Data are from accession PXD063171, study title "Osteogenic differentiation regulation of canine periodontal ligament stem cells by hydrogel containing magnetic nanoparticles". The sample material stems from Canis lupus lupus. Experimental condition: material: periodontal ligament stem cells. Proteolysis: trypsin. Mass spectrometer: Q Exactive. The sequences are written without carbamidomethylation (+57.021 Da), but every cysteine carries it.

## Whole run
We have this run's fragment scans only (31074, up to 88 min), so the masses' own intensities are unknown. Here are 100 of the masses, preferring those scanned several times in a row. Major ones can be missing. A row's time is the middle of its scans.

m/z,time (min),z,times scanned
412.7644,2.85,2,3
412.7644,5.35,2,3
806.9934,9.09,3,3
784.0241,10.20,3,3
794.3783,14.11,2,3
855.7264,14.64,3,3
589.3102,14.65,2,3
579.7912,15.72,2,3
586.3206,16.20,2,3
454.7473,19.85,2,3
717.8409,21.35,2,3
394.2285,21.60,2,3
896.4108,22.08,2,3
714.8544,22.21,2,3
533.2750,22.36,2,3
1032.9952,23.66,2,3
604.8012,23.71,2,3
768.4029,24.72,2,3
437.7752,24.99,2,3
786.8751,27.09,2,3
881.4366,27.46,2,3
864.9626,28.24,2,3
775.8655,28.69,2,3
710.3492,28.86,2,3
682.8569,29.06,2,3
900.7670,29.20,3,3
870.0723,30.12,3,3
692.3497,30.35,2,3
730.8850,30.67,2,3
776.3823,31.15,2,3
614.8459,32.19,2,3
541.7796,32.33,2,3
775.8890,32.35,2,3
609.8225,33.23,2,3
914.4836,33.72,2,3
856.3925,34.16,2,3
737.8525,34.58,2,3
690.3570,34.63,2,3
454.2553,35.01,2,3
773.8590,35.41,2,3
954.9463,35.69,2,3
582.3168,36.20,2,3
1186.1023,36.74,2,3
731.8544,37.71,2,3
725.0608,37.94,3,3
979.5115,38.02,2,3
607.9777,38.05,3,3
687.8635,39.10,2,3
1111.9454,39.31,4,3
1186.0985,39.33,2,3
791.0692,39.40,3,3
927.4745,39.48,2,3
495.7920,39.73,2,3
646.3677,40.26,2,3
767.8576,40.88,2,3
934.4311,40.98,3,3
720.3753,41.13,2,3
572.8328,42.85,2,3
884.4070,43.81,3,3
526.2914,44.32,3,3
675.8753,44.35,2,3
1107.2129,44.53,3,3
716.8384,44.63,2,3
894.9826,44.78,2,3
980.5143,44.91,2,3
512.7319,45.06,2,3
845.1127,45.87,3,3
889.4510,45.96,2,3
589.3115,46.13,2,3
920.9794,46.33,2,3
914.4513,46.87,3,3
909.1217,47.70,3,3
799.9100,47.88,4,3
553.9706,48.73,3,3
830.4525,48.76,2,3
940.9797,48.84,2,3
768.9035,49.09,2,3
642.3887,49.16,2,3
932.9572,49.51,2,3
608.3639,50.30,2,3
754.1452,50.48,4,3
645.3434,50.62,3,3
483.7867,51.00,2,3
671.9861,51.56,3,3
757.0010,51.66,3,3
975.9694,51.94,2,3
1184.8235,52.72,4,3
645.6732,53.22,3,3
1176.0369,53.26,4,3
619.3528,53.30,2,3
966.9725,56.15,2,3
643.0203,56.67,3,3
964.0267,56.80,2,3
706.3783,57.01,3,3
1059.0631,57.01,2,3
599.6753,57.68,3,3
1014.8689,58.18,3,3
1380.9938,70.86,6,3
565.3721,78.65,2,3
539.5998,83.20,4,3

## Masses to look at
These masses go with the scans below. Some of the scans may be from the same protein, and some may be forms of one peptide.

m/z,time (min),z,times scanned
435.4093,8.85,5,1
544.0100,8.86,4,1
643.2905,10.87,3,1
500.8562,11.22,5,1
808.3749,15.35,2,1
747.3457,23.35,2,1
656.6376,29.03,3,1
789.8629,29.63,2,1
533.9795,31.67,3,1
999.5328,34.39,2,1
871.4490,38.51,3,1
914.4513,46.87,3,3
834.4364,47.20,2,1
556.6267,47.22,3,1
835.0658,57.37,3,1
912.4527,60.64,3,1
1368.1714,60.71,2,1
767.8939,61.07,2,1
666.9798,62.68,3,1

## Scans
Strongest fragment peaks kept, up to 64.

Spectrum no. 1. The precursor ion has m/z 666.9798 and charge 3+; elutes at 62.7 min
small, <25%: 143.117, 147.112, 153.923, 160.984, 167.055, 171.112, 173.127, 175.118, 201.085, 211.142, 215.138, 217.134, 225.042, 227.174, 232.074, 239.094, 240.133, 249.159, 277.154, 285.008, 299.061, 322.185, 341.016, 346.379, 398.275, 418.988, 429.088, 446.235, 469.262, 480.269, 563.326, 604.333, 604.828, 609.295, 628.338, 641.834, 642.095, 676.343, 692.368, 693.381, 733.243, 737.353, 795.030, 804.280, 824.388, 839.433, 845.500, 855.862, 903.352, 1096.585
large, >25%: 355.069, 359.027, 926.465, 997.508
Marked peaks: y1+ at 175.118 | b2+ at 232.074 | y2+ at 322.185 | y4+ at 563.326 | y5+ at 692.368 | b6+ at 733.243 | b7+ at 804.280 | y6+ at 839.433 | b8+ at 903.352 | y7+ at 926.465 | y8+ at 997.508 | y9+ at 1096.585
Best candidate: ACEEQDAVVASFEQLFR
Match probability: 99%

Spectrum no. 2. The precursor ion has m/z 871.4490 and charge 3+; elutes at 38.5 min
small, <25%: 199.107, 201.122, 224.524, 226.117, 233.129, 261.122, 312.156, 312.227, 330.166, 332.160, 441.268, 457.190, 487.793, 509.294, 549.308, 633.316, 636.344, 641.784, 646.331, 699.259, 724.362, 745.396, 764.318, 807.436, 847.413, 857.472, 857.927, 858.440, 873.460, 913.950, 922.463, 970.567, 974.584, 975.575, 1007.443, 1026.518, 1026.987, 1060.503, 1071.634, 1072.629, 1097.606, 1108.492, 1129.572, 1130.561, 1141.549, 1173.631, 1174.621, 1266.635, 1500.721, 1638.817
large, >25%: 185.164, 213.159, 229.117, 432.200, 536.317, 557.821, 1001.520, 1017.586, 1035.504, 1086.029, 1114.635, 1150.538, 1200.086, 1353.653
Marked peaks: a2+ at 185.164 | internal TP at 199.107 | internal VT at 201.122 | b2+ at 213.159 | internal VE at 229.117 | internal VET-H2O at 312.156 | b3+ at 312.227 | internal VET at 330.166 | y3+ at 432.200 | b4+ at 441.268 | internal ETPE at 457.190 | y5+ at 646.331 | y6+ at 745.396 | y15++ at 857.927 | y7+ at 873.460 | y16-NH3++ at 913.950 | y16++ at 922.463 | y9+ at 1001.520 | y18-NH3++ at 1026.987 | y18++ at 1035.504 | y19++ at 1086.029 | y10+ at 1129.572 | b21-NH3++ at 1130.561 | y20-H2O++ at 1141.549 | y20++ at 1150.538 | y21++ at 1200.086 | y11+ at 1266.635 | y12+ at 1353.653 | y13+ at 1500.721
Best candidate: LVVETPEETLFSHQGAQVTLPCR at M+1
Match probability: 99%

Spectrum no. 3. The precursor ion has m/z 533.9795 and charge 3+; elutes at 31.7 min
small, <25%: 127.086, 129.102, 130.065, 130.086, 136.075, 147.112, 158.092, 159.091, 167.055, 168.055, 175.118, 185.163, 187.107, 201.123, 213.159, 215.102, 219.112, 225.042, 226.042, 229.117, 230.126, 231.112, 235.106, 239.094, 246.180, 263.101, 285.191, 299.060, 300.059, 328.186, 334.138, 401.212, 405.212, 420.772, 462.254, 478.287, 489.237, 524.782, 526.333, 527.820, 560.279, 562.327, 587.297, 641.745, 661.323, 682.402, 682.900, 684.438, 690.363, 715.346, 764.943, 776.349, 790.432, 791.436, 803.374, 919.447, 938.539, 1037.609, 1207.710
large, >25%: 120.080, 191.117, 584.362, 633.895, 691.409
Marked peaks: immonium F at 120.080 | y1-NH3+ at 158.092 | y1+ at 175.118 | internal VL-CO at 185.163 | internal DV-CO at 187.107 | a2+ at 191.117 | internal VT at 201.123 | internal VL at 213.159 | internal DV at 215.102 | b2+ at 219.112 | internal FD-CO at 235.106 | internal FD at 263.101 | y5-H2O++ at 285.191 | internal DVL at 328.186 | b3+ at 334.138 | y7++ at 420.772 | y8++ at 478.287 | y9++ at 527.820 | y10++ at 584.362 | y11++ at 633.895 | y12-H2O++ at 682.402 | y12-NH3++ at 682.900 | y6+ at 684.438 | y12++ at 691.409 | y13++ at 764.943 | y8-NH3+ at 938.539 | y9-NH3+ at 1037.609
Best candidate: AFDVLVDRPVTLVR
Match probability: 99%

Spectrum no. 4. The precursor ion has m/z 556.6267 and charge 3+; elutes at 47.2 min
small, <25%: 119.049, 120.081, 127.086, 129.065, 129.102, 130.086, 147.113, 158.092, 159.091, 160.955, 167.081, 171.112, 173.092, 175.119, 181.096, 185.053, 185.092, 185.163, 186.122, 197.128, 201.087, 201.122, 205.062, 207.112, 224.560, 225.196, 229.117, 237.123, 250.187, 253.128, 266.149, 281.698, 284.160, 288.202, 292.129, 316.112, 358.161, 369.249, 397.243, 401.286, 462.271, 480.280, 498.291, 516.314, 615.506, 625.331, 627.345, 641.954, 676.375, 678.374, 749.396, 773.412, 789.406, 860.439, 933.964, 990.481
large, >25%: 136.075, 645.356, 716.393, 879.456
Marked peaks: immonium Y at 136.075 | y1-NH3+ at 158.092 | b2-H2O+ at 167.081 | internal AE-CO at 173.092 | y1+ at 175.119 | b2+ at 185.092 | internal AE at 201.087 | internal DL-CO at 201.122 | internal DL at 229.117 | b3-H2O+ at 266.149 | b3+ at 284.160 | y2+ at 288.202 | internal YQ at 292.129 | internal AED at 316.112 | internal EDL at 358.161 | a4+ at 369.249 | b4+ at 397.243 | y3+ at 401.286 | b5-H2O+ at 480.280 | b5+ at 498.291 | y4+ at 516.314 | y5-H2O+ at 627.345 | y5+ at 645.356 | y6+ at 716.393 | b7+ at 789.406 | y7+ at 879.456 | y8-NH3+ at 990.481
Best candidate: PSVLTYQYAEDLIR
Match probability: 99%

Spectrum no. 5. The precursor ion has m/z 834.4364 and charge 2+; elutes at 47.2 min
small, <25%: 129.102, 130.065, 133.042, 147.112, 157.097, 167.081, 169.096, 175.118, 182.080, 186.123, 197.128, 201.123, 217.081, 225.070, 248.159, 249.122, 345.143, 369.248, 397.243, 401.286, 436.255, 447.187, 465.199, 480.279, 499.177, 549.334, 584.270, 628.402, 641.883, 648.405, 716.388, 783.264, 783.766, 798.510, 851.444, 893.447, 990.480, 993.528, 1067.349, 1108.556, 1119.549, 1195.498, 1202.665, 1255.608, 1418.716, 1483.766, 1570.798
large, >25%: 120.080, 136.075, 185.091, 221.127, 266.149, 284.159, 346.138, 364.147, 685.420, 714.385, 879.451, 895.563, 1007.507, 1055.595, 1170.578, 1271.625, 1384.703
The same neutral mass as scan 4, at another charge and at about the same time. Recurring here: scan 4's b2+, b3+, b4+, y1+, y3+, y6+ and y7+.
Marked peaks: immonium Y at 136.075 | a2+ at 157.097 | b2-H2O+ at 167.081 | y1+ at 175.118 | b2+ at 185.091 | b3-H2O+ at 266.149 | b3+ at 284.159 | internal YAE-H2O at 346.138 | internal YAE at 364.147 | a4+ at 369.248 | b4+ at 397.243 | y3+ at 401.286 | b5-H2O+ at 480.279 | y6+ at 716.388 | y7+ at 879.451 | y8-NH3+ at 990.480 | y8+ at 1007.507 | y9+ at 1170.578 | y10+ at 1271.625 | y11+ at 1384.703 | y12+ at 1483.766 | y13+ at 1570.798
Best candidate: PSVLTYQYAEDLIR
Match probability: 99%

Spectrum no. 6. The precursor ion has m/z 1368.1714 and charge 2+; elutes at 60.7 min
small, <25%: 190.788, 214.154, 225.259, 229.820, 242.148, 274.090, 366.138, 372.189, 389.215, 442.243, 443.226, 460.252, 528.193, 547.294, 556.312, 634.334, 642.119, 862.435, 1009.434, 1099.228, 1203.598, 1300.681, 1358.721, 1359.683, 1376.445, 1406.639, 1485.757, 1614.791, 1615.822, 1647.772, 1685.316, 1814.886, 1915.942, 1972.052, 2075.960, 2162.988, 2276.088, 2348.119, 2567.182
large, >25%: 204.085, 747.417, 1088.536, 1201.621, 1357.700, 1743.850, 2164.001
Marked peaks: a2+ at 214.154 | b2+ at 242.148 | b3-NH3+ at 372.189 | b3+ at 389.215 | b4-H2O+ at 442.243 | b4-NH3+ at 443.226 | b4+ at 460.252 | y4+ at 547.294 | b5-NH3+ at 556.312 | y5+ at 634.334 | y6+ at 747.417 | y7+ at 862.435 | y9+ at 1088.536 | y10+ at 1201.621 | y11+ at 1300.681 | y12+ at 1357.700 | y13+ at 1485.757 | y14+ at 1614.791 | b15+ at 1647.772 | y15+ at 1743.850 | y16+ at 1814.886 | y17+ at 1915.942 | y18+ at 2075.960 | y19+ at 2162.988 | y19+ isotope at 2164.001 | y20+ at 2276.088
Best candidate: QLFALSCTAEEQGVLPEDLSCVIR
Match probability: 99%

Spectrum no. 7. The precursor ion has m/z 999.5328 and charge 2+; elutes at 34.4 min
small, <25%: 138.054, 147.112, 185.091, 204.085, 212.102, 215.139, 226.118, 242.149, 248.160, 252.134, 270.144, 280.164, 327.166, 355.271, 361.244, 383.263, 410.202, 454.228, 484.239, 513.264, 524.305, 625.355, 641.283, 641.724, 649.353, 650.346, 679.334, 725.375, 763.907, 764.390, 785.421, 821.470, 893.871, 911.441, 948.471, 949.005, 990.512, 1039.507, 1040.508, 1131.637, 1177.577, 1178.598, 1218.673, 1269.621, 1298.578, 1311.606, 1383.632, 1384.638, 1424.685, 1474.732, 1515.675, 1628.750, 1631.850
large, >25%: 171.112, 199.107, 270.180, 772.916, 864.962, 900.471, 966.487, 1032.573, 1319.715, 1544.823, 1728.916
Marked peaks: y1+ at 147.112 | a2+ at 171.112 | internal PS at 185.091 | b2+ at 199.107 | internal PN at 212.102 | internal LT at 215.139 | internal PQ at 226.118 | a3+ at 242.149 | y2+ at 248.160 | b3-H2O+ at 252.134 | b3+ at 270.144 | internal PQT at 327.166 | y3+ at 361.244 | internal PSPQ at 410.202 | b5+ at 454.228 | internal PQTSV at 513.264 | y4+ at 524.305 | y5+ at 625.355 | b7+ at 679.334 | y14-H2O++ at 763.907 | y14++ at 772.916 | y7+ at 821.470 | y16++ at 864.962 | y17++ at 900.471 | b10-H2O+ at 948.471 | y18++ at 949.005 | b10+ at 966.487 | p-H2O++ at 990.512 | y9+ at 1032.573 | y10+ at 1131.637 | b12+ at 1177.577 | y11+ at 1218.673 | y12+ at 1319.715 | b15+ at 1474.732 | y14+ at 1544.823 | y15+ at 1631.850 | y16+ at 1728.916
Best candidate: TPAPSPQTSVPNPVTYLTK
Match probability: 99%
Probably co-isolated: VAVVLMDTQGAFDSQSTVK/2 at m/z 998.50, with b3+ at 270.180 | y6+ at 649.353 | y8+ at 911.441 | y10+ at 1039.507 | y13+ at 1383.632

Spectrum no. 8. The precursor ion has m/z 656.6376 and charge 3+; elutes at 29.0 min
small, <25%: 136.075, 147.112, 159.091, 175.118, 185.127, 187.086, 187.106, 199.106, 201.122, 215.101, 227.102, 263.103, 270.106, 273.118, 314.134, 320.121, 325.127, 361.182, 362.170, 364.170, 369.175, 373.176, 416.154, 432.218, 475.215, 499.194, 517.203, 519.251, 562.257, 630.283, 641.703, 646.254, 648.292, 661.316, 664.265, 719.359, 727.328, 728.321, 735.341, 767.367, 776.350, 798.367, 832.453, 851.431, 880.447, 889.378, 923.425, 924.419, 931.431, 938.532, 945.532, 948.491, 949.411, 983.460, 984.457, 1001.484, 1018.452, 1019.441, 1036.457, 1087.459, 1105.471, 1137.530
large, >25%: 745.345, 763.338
Marked peaks: immonium Y at 136.075 | immonium W at 159.091 | y1+ at 175.118 | internal SV at 187.106 | internal PE-CO at 199.106 | internal PE at 227.102 | y2-NH3+ at 273.118 | internal PES at 314.134 | y3+ at 361.182 | y7-H2O++ at 364.170 | y7++ at 373.176 | b3+ at 416.154 | y4+ at 432.218 | b7++ at 475.215 | b4-H2O+ at 499.194 | b4+ at 517.203 | y5+ at 519.251 | y6-H2O+ at 630.283 | b5-H2O+ at 646.254 | y6+ at 648.292 | b5+ at 664.265 | y7-H2O+ at 727.328 | y7-NH3+ at 728.321 | a6+ at 735.341 | y7+ at 745.345 | b6+ at 763.338 | y14-H2O++ at 767.367 | b7+ at 949.411 | b8+ at 1036.457 | b9-H2O+ at 1105.471
Best candidate: DYHTFVWSSVPESAADR at M+1
Match probability: 99%

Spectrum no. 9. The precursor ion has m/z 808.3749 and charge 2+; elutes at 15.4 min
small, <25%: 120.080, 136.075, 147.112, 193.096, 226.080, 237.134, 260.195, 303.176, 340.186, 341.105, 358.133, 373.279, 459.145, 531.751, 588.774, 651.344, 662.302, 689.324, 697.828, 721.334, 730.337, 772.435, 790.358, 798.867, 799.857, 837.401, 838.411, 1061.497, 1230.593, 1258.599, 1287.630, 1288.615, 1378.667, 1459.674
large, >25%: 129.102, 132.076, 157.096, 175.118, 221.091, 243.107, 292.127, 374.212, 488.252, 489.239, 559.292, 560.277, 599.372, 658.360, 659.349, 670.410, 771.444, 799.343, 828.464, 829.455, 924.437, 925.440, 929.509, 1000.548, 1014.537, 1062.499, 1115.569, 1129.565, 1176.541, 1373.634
Marked peaks: y1-H2O+ at 129.102 | y1+ at 147.112 | b2-NH3+ at 226.080 | b2+ at 243.107 | y2+ at 260.195 | b3-NH3+ at 341.105 | b3+ at 358.133 | y3+ at 373.279 | y5+ at 599.372 | y6+ at 670.410 | p-NH3++ at 799.857 | y9+ at 1014.537 | y10+ at 1129.565 | y11+ at 1258.599 | y12+ at 1373.634
Best candidate: NQDEDSQEAPELLK
Match probability: 99%

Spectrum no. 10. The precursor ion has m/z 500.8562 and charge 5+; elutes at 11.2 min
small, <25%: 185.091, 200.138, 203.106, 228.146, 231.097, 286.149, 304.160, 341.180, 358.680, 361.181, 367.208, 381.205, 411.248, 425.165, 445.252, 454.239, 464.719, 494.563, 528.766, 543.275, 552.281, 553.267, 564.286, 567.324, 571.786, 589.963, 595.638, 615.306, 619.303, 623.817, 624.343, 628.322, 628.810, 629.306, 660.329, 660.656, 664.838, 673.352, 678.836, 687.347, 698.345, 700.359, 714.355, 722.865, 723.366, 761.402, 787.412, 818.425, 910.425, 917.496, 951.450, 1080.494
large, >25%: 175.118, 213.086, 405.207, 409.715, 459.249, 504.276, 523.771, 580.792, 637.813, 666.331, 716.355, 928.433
Marked peaks: -
Best candidate: no reliable match

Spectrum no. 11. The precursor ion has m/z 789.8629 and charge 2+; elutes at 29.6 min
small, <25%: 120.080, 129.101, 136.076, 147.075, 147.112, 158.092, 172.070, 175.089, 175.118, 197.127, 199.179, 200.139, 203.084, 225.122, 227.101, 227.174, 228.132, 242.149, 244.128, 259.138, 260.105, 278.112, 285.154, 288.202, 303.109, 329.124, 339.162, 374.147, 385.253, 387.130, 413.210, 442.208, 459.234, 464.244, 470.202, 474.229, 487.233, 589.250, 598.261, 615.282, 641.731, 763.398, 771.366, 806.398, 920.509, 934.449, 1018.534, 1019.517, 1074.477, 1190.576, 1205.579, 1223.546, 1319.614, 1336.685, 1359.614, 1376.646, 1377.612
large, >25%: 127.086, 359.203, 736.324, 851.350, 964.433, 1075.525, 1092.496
Marked peaks: immonium F at 120.080 | y1-NH3+ at 158.092 | internal GN at 172.070 | a2+ at 175.089 | y1+ at 175.118 | internal NL-CO at 200.139 | b2+ at 203.084 | internal NL at 228.132 | internal LQ at 242.149 | b3+ at 260.105 | internal GNL at 285.154 | internal MGN at 303.109 | y3+ at 359.203 | b4+ at 374.147 | internal GNLQ at 413.210 | a5+ at 459.234 | b5-NH3+ at 470.202 | y4+ at 474.229 | b5+ at 487.233 | y5+ at 589.250 | b6-NH3+ at 598.261 | b6+ at 615.282 | y6+ at 736.324 | y7+ at 851.350 | y8+ at 964.433 | y9-H2O+ at 1074.477 | y9+ at 1092.496 | y10+ at 1205.579 | y11+ at 1319.614 | y12-NH3+ at 1359.614 | y12+ at 1376.646
Best candidate: AMGNLQIDFDDPSR
Match probability: 99%

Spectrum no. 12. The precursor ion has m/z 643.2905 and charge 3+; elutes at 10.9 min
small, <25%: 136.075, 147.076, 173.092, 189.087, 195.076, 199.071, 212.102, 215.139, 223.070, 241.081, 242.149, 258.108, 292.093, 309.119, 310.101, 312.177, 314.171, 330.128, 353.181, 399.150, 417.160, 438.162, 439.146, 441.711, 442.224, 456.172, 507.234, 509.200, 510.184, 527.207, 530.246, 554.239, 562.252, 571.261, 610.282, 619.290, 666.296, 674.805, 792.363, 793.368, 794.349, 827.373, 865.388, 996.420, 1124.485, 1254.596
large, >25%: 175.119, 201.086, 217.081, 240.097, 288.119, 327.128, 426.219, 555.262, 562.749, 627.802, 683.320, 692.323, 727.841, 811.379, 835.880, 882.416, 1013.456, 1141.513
Marked peaks: internal EA-CO at 173.092 | y1+ at 175.119 | internal SE-CO at 189.087 | internal SE-H2O at 199.071 | internal EA at 201.086 | internal SE at 217.081 | b2-H2O+ at 240.097 | b2-NH3+ at 241.081 | internal LQ at 242.149 | b2+ at 258.108 | internal SEA at 288.119 | y2+ at 312.177 | internal AEL at 314.171 | b3-H2O+ at 327.128 | internal EAE at 330.128 | internal SEAE at 417.160 | y3+ at 426.219 | y7++ at 441.711 | b4-H2O+ at 456.172 | y8++ at 507.234 | b5-H2O+ at 527.207 | y4+ at 555.262 | y9-H2O++ at 562.252 | y9-NH3++ at 562.749 | y9++ at 571.261 | y10-NH3++ at 619.290 | y10++ at 627.802 | y5-NH3+ at 666.296 | y5+ at 683.320 | y11++ at 692.323 | y12++ at 727.841 | y13++ at 792.363 | y6-H2O+ at 793.368 | y6-NH3+ at 794.349 | y6+ at 811.379 | y14-NH3++ at 827.373 | y14++ at 835.880 | y7-NH3+ at 865.388 | y7+ at 882.416 | y8-NH3+ at 996.420 | y8+ at 1013.456 | y9-NH3+ at 1124.485 | y9+ at 1141.513 | y10+ at 1254.596
Best candidate: EQSEAELQMAQQENHR
Match probability: 99%

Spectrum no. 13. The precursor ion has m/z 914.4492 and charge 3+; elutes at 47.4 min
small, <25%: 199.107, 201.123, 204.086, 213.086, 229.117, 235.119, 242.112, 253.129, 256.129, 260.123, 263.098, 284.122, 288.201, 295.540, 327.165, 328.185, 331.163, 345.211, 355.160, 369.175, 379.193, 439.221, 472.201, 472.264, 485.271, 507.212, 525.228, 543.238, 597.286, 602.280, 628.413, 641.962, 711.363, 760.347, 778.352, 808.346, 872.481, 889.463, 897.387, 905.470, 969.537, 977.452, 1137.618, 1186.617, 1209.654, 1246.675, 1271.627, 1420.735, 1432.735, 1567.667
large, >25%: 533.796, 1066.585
Marked peaks: internal PT at 199.107 | a2+ at 201.123 | internal PD at 213.086 | b2+ at 229.117 | internal SAP at 256.129 | internal APD at 284.122 | y2+ at 288.201 | internal VLD at 328.185 | internal APDA at 355.160 | b4-H2O+ at 439.221 | internal EDIN at 472.201 | y8++ at 485.271 | y9++ at 533.796 | internal PTTN[+0.9840]GA at 543.238 | b5-H2O+ at 602.280 | y5+ at 628.413 | b7-H2O+ at 760.347 | b7+ at 778.352 | y7+ at 872.481 | y8+ at 969.537 | y9+ at 1066.585 | y10+ at 1137.618 | y13+ at 1420.735
Best candidate: EVLDYSAPTTN[+0.9840]GAPDAAPPEDINLIR at M+1
Match probability: 90%

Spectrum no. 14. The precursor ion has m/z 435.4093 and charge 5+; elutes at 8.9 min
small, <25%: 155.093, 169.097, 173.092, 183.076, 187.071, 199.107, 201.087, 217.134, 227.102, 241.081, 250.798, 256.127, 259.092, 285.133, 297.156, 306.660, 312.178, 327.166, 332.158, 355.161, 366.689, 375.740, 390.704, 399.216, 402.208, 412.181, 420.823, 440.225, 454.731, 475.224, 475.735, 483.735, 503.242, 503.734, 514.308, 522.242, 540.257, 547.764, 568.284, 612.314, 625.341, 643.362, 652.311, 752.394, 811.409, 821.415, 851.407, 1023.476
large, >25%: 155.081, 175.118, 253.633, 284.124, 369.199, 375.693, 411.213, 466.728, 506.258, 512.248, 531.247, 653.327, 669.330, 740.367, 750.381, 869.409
Marked peaks: b2+ at 155.081 | internal PA at 169.097 | internal AT at 173.092 | y1+ at 175.118 | internal EA-H2O at 183.076 | internal DA at 187.071 | internal PE-CO at 199.107 | internal EA at 201.087 | internal PE at 227.102 | internal EE-H2O at 241.081 | y6+++ at 250.798 | y4++ at 253.633 | a3+ at 256.127 | internal EE at 259.092 | b3+ at 284.124 | internal FH at 285.133 | internal PAQ at 297.156 | b6++ at 306.660 | y2+ at 312.178 | y5++ at 327.166 | b4+ at 355.161 | y3+ at 369.199 | y6++ at 375.693 | b8++ at 390.704 | y7++ at 411.213 | internal PAQD at 412.181 | b9++ at 454.731 | y8-H2O++ at 466.728 | y8++ at 475.735 | b10-H2O++ at 503.242 | b10-NH3++ at 503.734 | y4+ at 506.258 | b10++ at 512.248 | y9-H2O++ at 531.247 | y9++ at 540.257 | b11++ at 547.764 | b6+ at 612.314 | y5+ at 653.327 | y6+ at 750.381 | y7+ at 821.415 | b10+ at 1023.476
Best candidate: GPEATRPAQDAEEAPFHGHR
Match probability: 99%

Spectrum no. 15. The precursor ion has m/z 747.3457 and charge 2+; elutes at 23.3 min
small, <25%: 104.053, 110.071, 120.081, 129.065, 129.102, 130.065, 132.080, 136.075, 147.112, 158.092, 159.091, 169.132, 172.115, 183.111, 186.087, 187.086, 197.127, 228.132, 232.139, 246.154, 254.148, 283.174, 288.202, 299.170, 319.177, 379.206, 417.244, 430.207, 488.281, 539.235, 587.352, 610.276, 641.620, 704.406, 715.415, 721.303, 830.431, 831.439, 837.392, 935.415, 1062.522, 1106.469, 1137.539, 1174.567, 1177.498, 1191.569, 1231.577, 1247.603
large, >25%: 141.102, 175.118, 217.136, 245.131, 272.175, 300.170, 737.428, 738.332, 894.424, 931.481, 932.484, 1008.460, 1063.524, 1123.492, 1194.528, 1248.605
Marked peaks: immonium F at 120.081 | y1-NH3+ at 158.092 | immonium W at 159.091 | y1+ at 175.118 | y2+ at 232.139 | a2+ at 272.175 | internal VQA at 299.170 | b2+ at 300.170 | y3+ at 379.206 | y4+ at 539.235 | y5+ at 610.276 | y6-NH3+ at 721.303 | y6+ at 738.332 | y7+ at 837.392 | y8+ at 894.424 | y9+ at 1008.460 | y10-NH3+ at 1106.469 | y10+ at 1123.492 | y11-NH3+ at 1177.498 | y11+ at 1194.528
Best candidate: LWADNGVQACFGR
Match probability: 90%
Probably co-isolated: MLGQMTDQVAELR/2 at m/z 746.37, with b2+ at 245.131 | y2+ at 288.202 | y3+ at 417.244 | y4+ at 488.281 | y5+ at 587.352 | y7+ at 830.431 | y8+ at 931.481 | y9+ at 1062.522 | y11+ at 1247.603

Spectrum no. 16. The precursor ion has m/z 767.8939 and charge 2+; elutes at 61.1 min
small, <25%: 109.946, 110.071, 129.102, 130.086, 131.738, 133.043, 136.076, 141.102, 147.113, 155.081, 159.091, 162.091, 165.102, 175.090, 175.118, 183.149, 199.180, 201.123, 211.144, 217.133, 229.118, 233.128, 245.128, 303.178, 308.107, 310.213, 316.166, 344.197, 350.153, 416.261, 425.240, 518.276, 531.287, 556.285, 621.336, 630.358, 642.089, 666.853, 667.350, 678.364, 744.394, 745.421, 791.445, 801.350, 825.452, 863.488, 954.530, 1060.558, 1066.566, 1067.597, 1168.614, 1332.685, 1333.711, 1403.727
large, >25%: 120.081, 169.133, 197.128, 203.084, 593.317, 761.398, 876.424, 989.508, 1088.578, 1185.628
Marked peaks: immonium F at 120.081 | internal PV-CO at 169.133 | a2+ at 175.090 | y1+ at 175.118 | internal PV at 197.128 | internal LD-CO at 201.123 | b2+ at 203.084 | internal FP-CO at 217.133 | internal LD at 229.118 | internal FP at 245.128 | y2+ at 303.178 | internal PVL at 310.213 | internal AFP at 316.166 | internal FPV at 344.197 | b3+ at 350.153 | y3+ at 416.261 | internal PVLD at 425.240 | y4+ at 531.287 | y10++ at 593.317 | y5+ at 630.358 | y11++ at 666.853 | y11++ isotope at 667.350 | y6+ at 761.398 | y7+ at 876.424 | y8+ at 989.508 | y9+ at 1088.578 | y10+ at 1185.628 | y11+ at 1332.685 | y12+ at 1403.727
Best candidate: MAFPVLDMVDLQR
Match probability: 99%

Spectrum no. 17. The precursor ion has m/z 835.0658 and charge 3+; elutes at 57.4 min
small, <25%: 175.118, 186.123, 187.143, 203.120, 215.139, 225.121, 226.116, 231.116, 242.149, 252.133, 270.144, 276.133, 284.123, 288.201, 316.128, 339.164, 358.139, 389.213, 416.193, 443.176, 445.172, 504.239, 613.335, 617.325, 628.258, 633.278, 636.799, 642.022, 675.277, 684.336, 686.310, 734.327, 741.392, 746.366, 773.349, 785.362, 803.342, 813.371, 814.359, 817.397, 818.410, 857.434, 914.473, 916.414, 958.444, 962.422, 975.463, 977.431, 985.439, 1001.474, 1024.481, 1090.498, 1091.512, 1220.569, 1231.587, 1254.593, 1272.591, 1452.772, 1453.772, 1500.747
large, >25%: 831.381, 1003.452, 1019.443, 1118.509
Marked peaks: y2-H2O+ at 186.123 | internal TI-CO at 187.143 | a2+ at 203.120 | internal TI at 215.139 | b2+ at 231.116 | internal QL at 242.149 | internal PAT-H2O at 252.133 | internal PAT at 270.144 | internal WE at 316.128 | y4+ at 389.213 | y8++ at 416.193 | internal PTED at 443.176 | internal WEE at 445.172 | y5+ at 504.239 | internal PTEDNA at 628.258 | y6+ at 633.278 | b5+ at 675.277 | y7+ at 734.327 | b6+ at 803.342 | y8-H2O+ at 813.371 | y8-NH3+ at 814.359 | y8+ at 831.381 | b7+ at 916.414 | y9+ at 962.422 | a8+ at 975.463 | b8-H2O+ at 985.439 | b8+ at 1003.452 | y10+ at 1019.443 | y11+ at 1118.509 | y12+ at 1231.587 | b11+ at 1272.591 | y15+ at 1500.747
Best candidate: MVWEEQLSPATIVGMPTEDNAGK
Match probability: 99%

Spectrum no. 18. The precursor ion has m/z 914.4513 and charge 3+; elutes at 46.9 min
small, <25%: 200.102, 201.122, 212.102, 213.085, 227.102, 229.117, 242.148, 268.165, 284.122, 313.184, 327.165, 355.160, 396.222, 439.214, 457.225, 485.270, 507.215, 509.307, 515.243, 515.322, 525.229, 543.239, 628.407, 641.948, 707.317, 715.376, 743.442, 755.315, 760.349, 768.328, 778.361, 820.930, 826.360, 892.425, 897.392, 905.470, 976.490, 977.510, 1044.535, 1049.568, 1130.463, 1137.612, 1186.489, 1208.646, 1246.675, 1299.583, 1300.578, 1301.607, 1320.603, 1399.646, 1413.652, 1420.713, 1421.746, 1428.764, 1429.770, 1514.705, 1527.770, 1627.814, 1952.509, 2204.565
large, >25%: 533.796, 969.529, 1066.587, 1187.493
Marked peaks: a2+ at 201.122 | internal PD at 213.085 | internal PE at 227.102 | b2+ at 229.117 | internal APD at 284.122 | internal APDA at 355.160 | b4-H2O+ at 439.214 | b4+ at 457.225 | y8++ at 485.270 | y4+ at 515.322 | y9++ at 533.796 | internal PTTN[+0.9840]GA at 543.239 | y5+ at 628.407 | b6+ at 707.317 | y6+ at 743.442 | b7-H2O+ at 760.349 | b7+ at 778.361 | y8+ at 969.529 | y9-NH3+ at 1049.568 | y9+ at 1066.587 | y10+ at 1137.612 | y11+ at 1208.646 | b13+ at 1320.603 | b14-H2O+ at 1399.646 | y13+ at 1420.713
Best candidate: EVLDYSAPTTN[+0.9840]GAPDAAPPEDINLIR at M+1
Match probability: 90%

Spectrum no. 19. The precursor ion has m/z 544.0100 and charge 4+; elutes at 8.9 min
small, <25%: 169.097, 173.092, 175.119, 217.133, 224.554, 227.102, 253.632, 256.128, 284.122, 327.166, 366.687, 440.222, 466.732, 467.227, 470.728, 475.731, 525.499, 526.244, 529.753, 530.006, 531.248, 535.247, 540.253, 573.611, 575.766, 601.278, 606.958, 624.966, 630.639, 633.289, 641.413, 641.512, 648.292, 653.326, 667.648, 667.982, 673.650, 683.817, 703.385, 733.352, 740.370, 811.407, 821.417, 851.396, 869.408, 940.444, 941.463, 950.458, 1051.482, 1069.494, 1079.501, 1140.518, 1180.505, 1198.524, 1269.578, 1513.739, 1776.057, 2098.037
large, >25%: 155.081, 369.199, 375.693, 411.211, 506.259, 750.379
Same neutral mass as scan 14, in a different charge state and at about the same time. Recurring here: that scan's y5+, y5++, y6+, y6++, y7+, y7++, y8++ and y9++.
Marked peaks: b2+ at 155.081 | internal PA at 169.097 | internal AT at 173.092 | y1+ at 175.119 | internal PE at 227.102 | y4++ at 253.632 | a3+ at 256.128 | b3+ at 284.122 | y5++ at 327.166 | y3+ at 369.199 | y6++ at 375.693 | y7++ at 411.211 | y8-H2O++ at 466.732 | y8++ at 475.731 | y4+ at 506.259 | y19++++ at 529.753 | y19++++ isotope at 530.006 | y9-H2O++ at 531.248 | y9++ at 540.253 | y10++ at 575.766 | y16+++ at 606.958 | y17+++ at 630.639 | y11++ at 633.289 | y5+ at 653.326 | y18+++ at 673.650 | y6-NH3+ at 733.352 | y6+ at 750.379 | y7+ at 821.417 | y8+ at 950.458 | y9+ at 1079.501
Best candidate: GPEATRPAQDAEEAPFHGHR
Match probability: 99%

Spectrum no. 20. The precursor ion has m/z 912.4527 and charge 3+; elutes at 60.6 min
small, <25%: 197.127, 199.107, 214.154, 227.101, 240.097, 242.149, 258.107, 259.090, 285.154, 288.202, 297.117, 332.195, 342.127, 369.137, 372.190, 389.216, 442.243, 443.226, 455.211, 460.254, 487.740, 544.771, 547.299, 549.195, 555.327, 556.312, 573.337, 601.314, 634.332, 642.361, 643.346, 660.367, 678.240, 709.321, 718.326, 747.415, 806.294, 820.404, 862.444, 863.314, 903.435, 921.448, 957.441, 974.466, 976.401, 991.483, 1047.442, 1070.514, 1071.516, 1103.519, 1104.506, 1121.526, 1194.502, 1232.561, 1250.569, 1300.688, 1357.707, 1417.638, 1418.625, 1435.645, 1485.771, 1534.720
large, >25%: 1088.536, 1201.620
The same neutral mass as scan 6, at another charge and at about the same time. The peaks in common include scan 6's y5+, y6+, y7+, y9+, y10+, y11+, y12+ and y13+.
Marked peaks: internal PE-CO at 199.107 | a2+ at 214.154 | internal PE at 227.101 | internal EQ-H2O at 240.097 | b2+ at 242.149 | internal EQ at 258.107 | internal EE at 259.090 | internal QGV at 285.154 | y2+ at 288.202 | internal LFA at 332.195 | internal PED at 342.127 | b3-NH3+ at 372.190 | b3+ at 389.216 | b4-H2O+ at 442.243 | b4-NH3+ at 443.226 | internal LPED at 455.211 | b4+ at 460.254 | y9++ at 544.771 | y4+ at 547.299 | b5-H2O+ at 555.327 | b5-NH3+ at 556.312 | b5+ at 573.337 | y10++ at 601.314 | y5+ at 634.332 | b6-H2O+ at 642.361 | b6-NH3+ at 643.346 | b6+ at 660.367 | y6+ at 747.415 | b7+ at 820.404 | y7+ at 862.444 | b8-H2O+ at 903.435 | b8+ at 921.448 | b9-H2O+ at 974.466 | y8+ at 991.483 | y9-NH3+ at 1071.516 | y9+ at 1088.536 | b10-H2O+ at 1103.519 | b10-NH3+ at 1104.506 | b10+ at 1121.526 | y10+ at 1201.620 | b11-H2O+ at 1232.561 | b11+ at 1250.569 | y11+ at 1300.688 | y12+ at 1357.707 | b13-H2O+ at 1417.638 | b13-NH3+ at 1418.625 | b13+ at 1435.645 | y13+ at 1485.771 | b14+ at 1534.720
Best candidate: QLFALSCTAEEQGVLPEDLSCVIR
Match probability: 99%

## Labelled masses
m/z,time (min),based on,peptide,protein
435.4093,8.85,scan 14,GPEATRPAQDAEEAPFHGHR,HDHD5
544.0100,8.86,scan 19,GPEATRPAQDAEEAPFHGHR,HDHD5
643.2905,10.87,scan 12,EQSEAELQMAQQENHR,CALCOCO1
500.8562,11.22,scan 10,unknown,-
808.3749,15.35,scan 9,NQDEDSQEAPELLK,ABCF1
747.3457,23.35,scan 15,LWADNGVQACFGR,GNAI2
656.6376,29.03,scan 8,DYHTFVWSSVPESAADR at M+1,CALCOCO1
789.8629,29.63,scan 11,AMGNLQIDFDDPSR,GNAI2
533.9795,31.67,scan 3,AFDVLVDRPVTLVR,NDUFB10
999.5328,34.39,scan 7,TPAPSPQTSVPNPVTYLTK,NDUFB10
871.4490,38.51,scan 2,LVVETPEETLFSHQGAQVTLPCR at M+1,MFGE8
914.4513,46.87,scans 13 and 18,EVLDYSAPTTN[+0.9840]GAPDAAPPEDINLIR at M+1,SRPRA
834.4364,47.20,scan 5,PSVLTYQYAEDLIR,HDHD5
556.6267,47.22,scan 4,PSVLTYQYAEDLIR,HDHD5
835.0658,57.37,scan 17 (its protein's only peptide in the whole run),MVWEEQLSPATIVGMPTEDNAGK,IFNGR1 (rests on one peptide)
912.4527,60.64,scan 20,QLFALSCTAEEQGVLPEDLSCVIR,GNAI2
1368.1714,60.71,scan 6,QLFALSCTAEEQGVLPEDLSCVIR,GNAI2
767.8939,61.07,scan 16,MAFPVLDMVDLQR,HDHD5
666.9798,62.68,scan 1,ACEEQDAVVASFEQLFR,MFGE8

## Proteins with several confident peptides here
- Scans 1 and 2: 2 peptides of Hyaluronan and proteoglycan link protein 3 (MFGE8, A0A8C0RBL5). These scans cover residues 206-228 and 344-360 of its 519 residues.
- Scans 3 and 7: 2 peptides of NADH dehydrogenase [ubiquinone] 1 beta subcomplex subunit 10 (NDUFB10, A0A8C0NYV9). These scans cover residues 17-49 of its 176 residues.
- Scans 4, 5, 14, 16 and 19: 3 peptides of Haloacid dehalogenase-like hydrolase domain-containing 5 (HDHD5, A0A8I3QB28). These scans cover residues 259-271, 377-390 and 467-486 of its 519 residues.
- Scans 6, 11, 15 and 20: 3 peptides of Guanine nucleotide-binding protein G(i) subunit alpha-2 (GNAI2, P38400). These scans cover residues 87-100, 106-129 and 131-143 of its 355 residues.
- Scans 8 and 12: 2 peptides of Calcium-binding and coiled-coil domain-containing protein 1 (CALCOCO1, A0A8C0T8J6). These scans cover residues 60-76 and 280-295 of its 846 residues.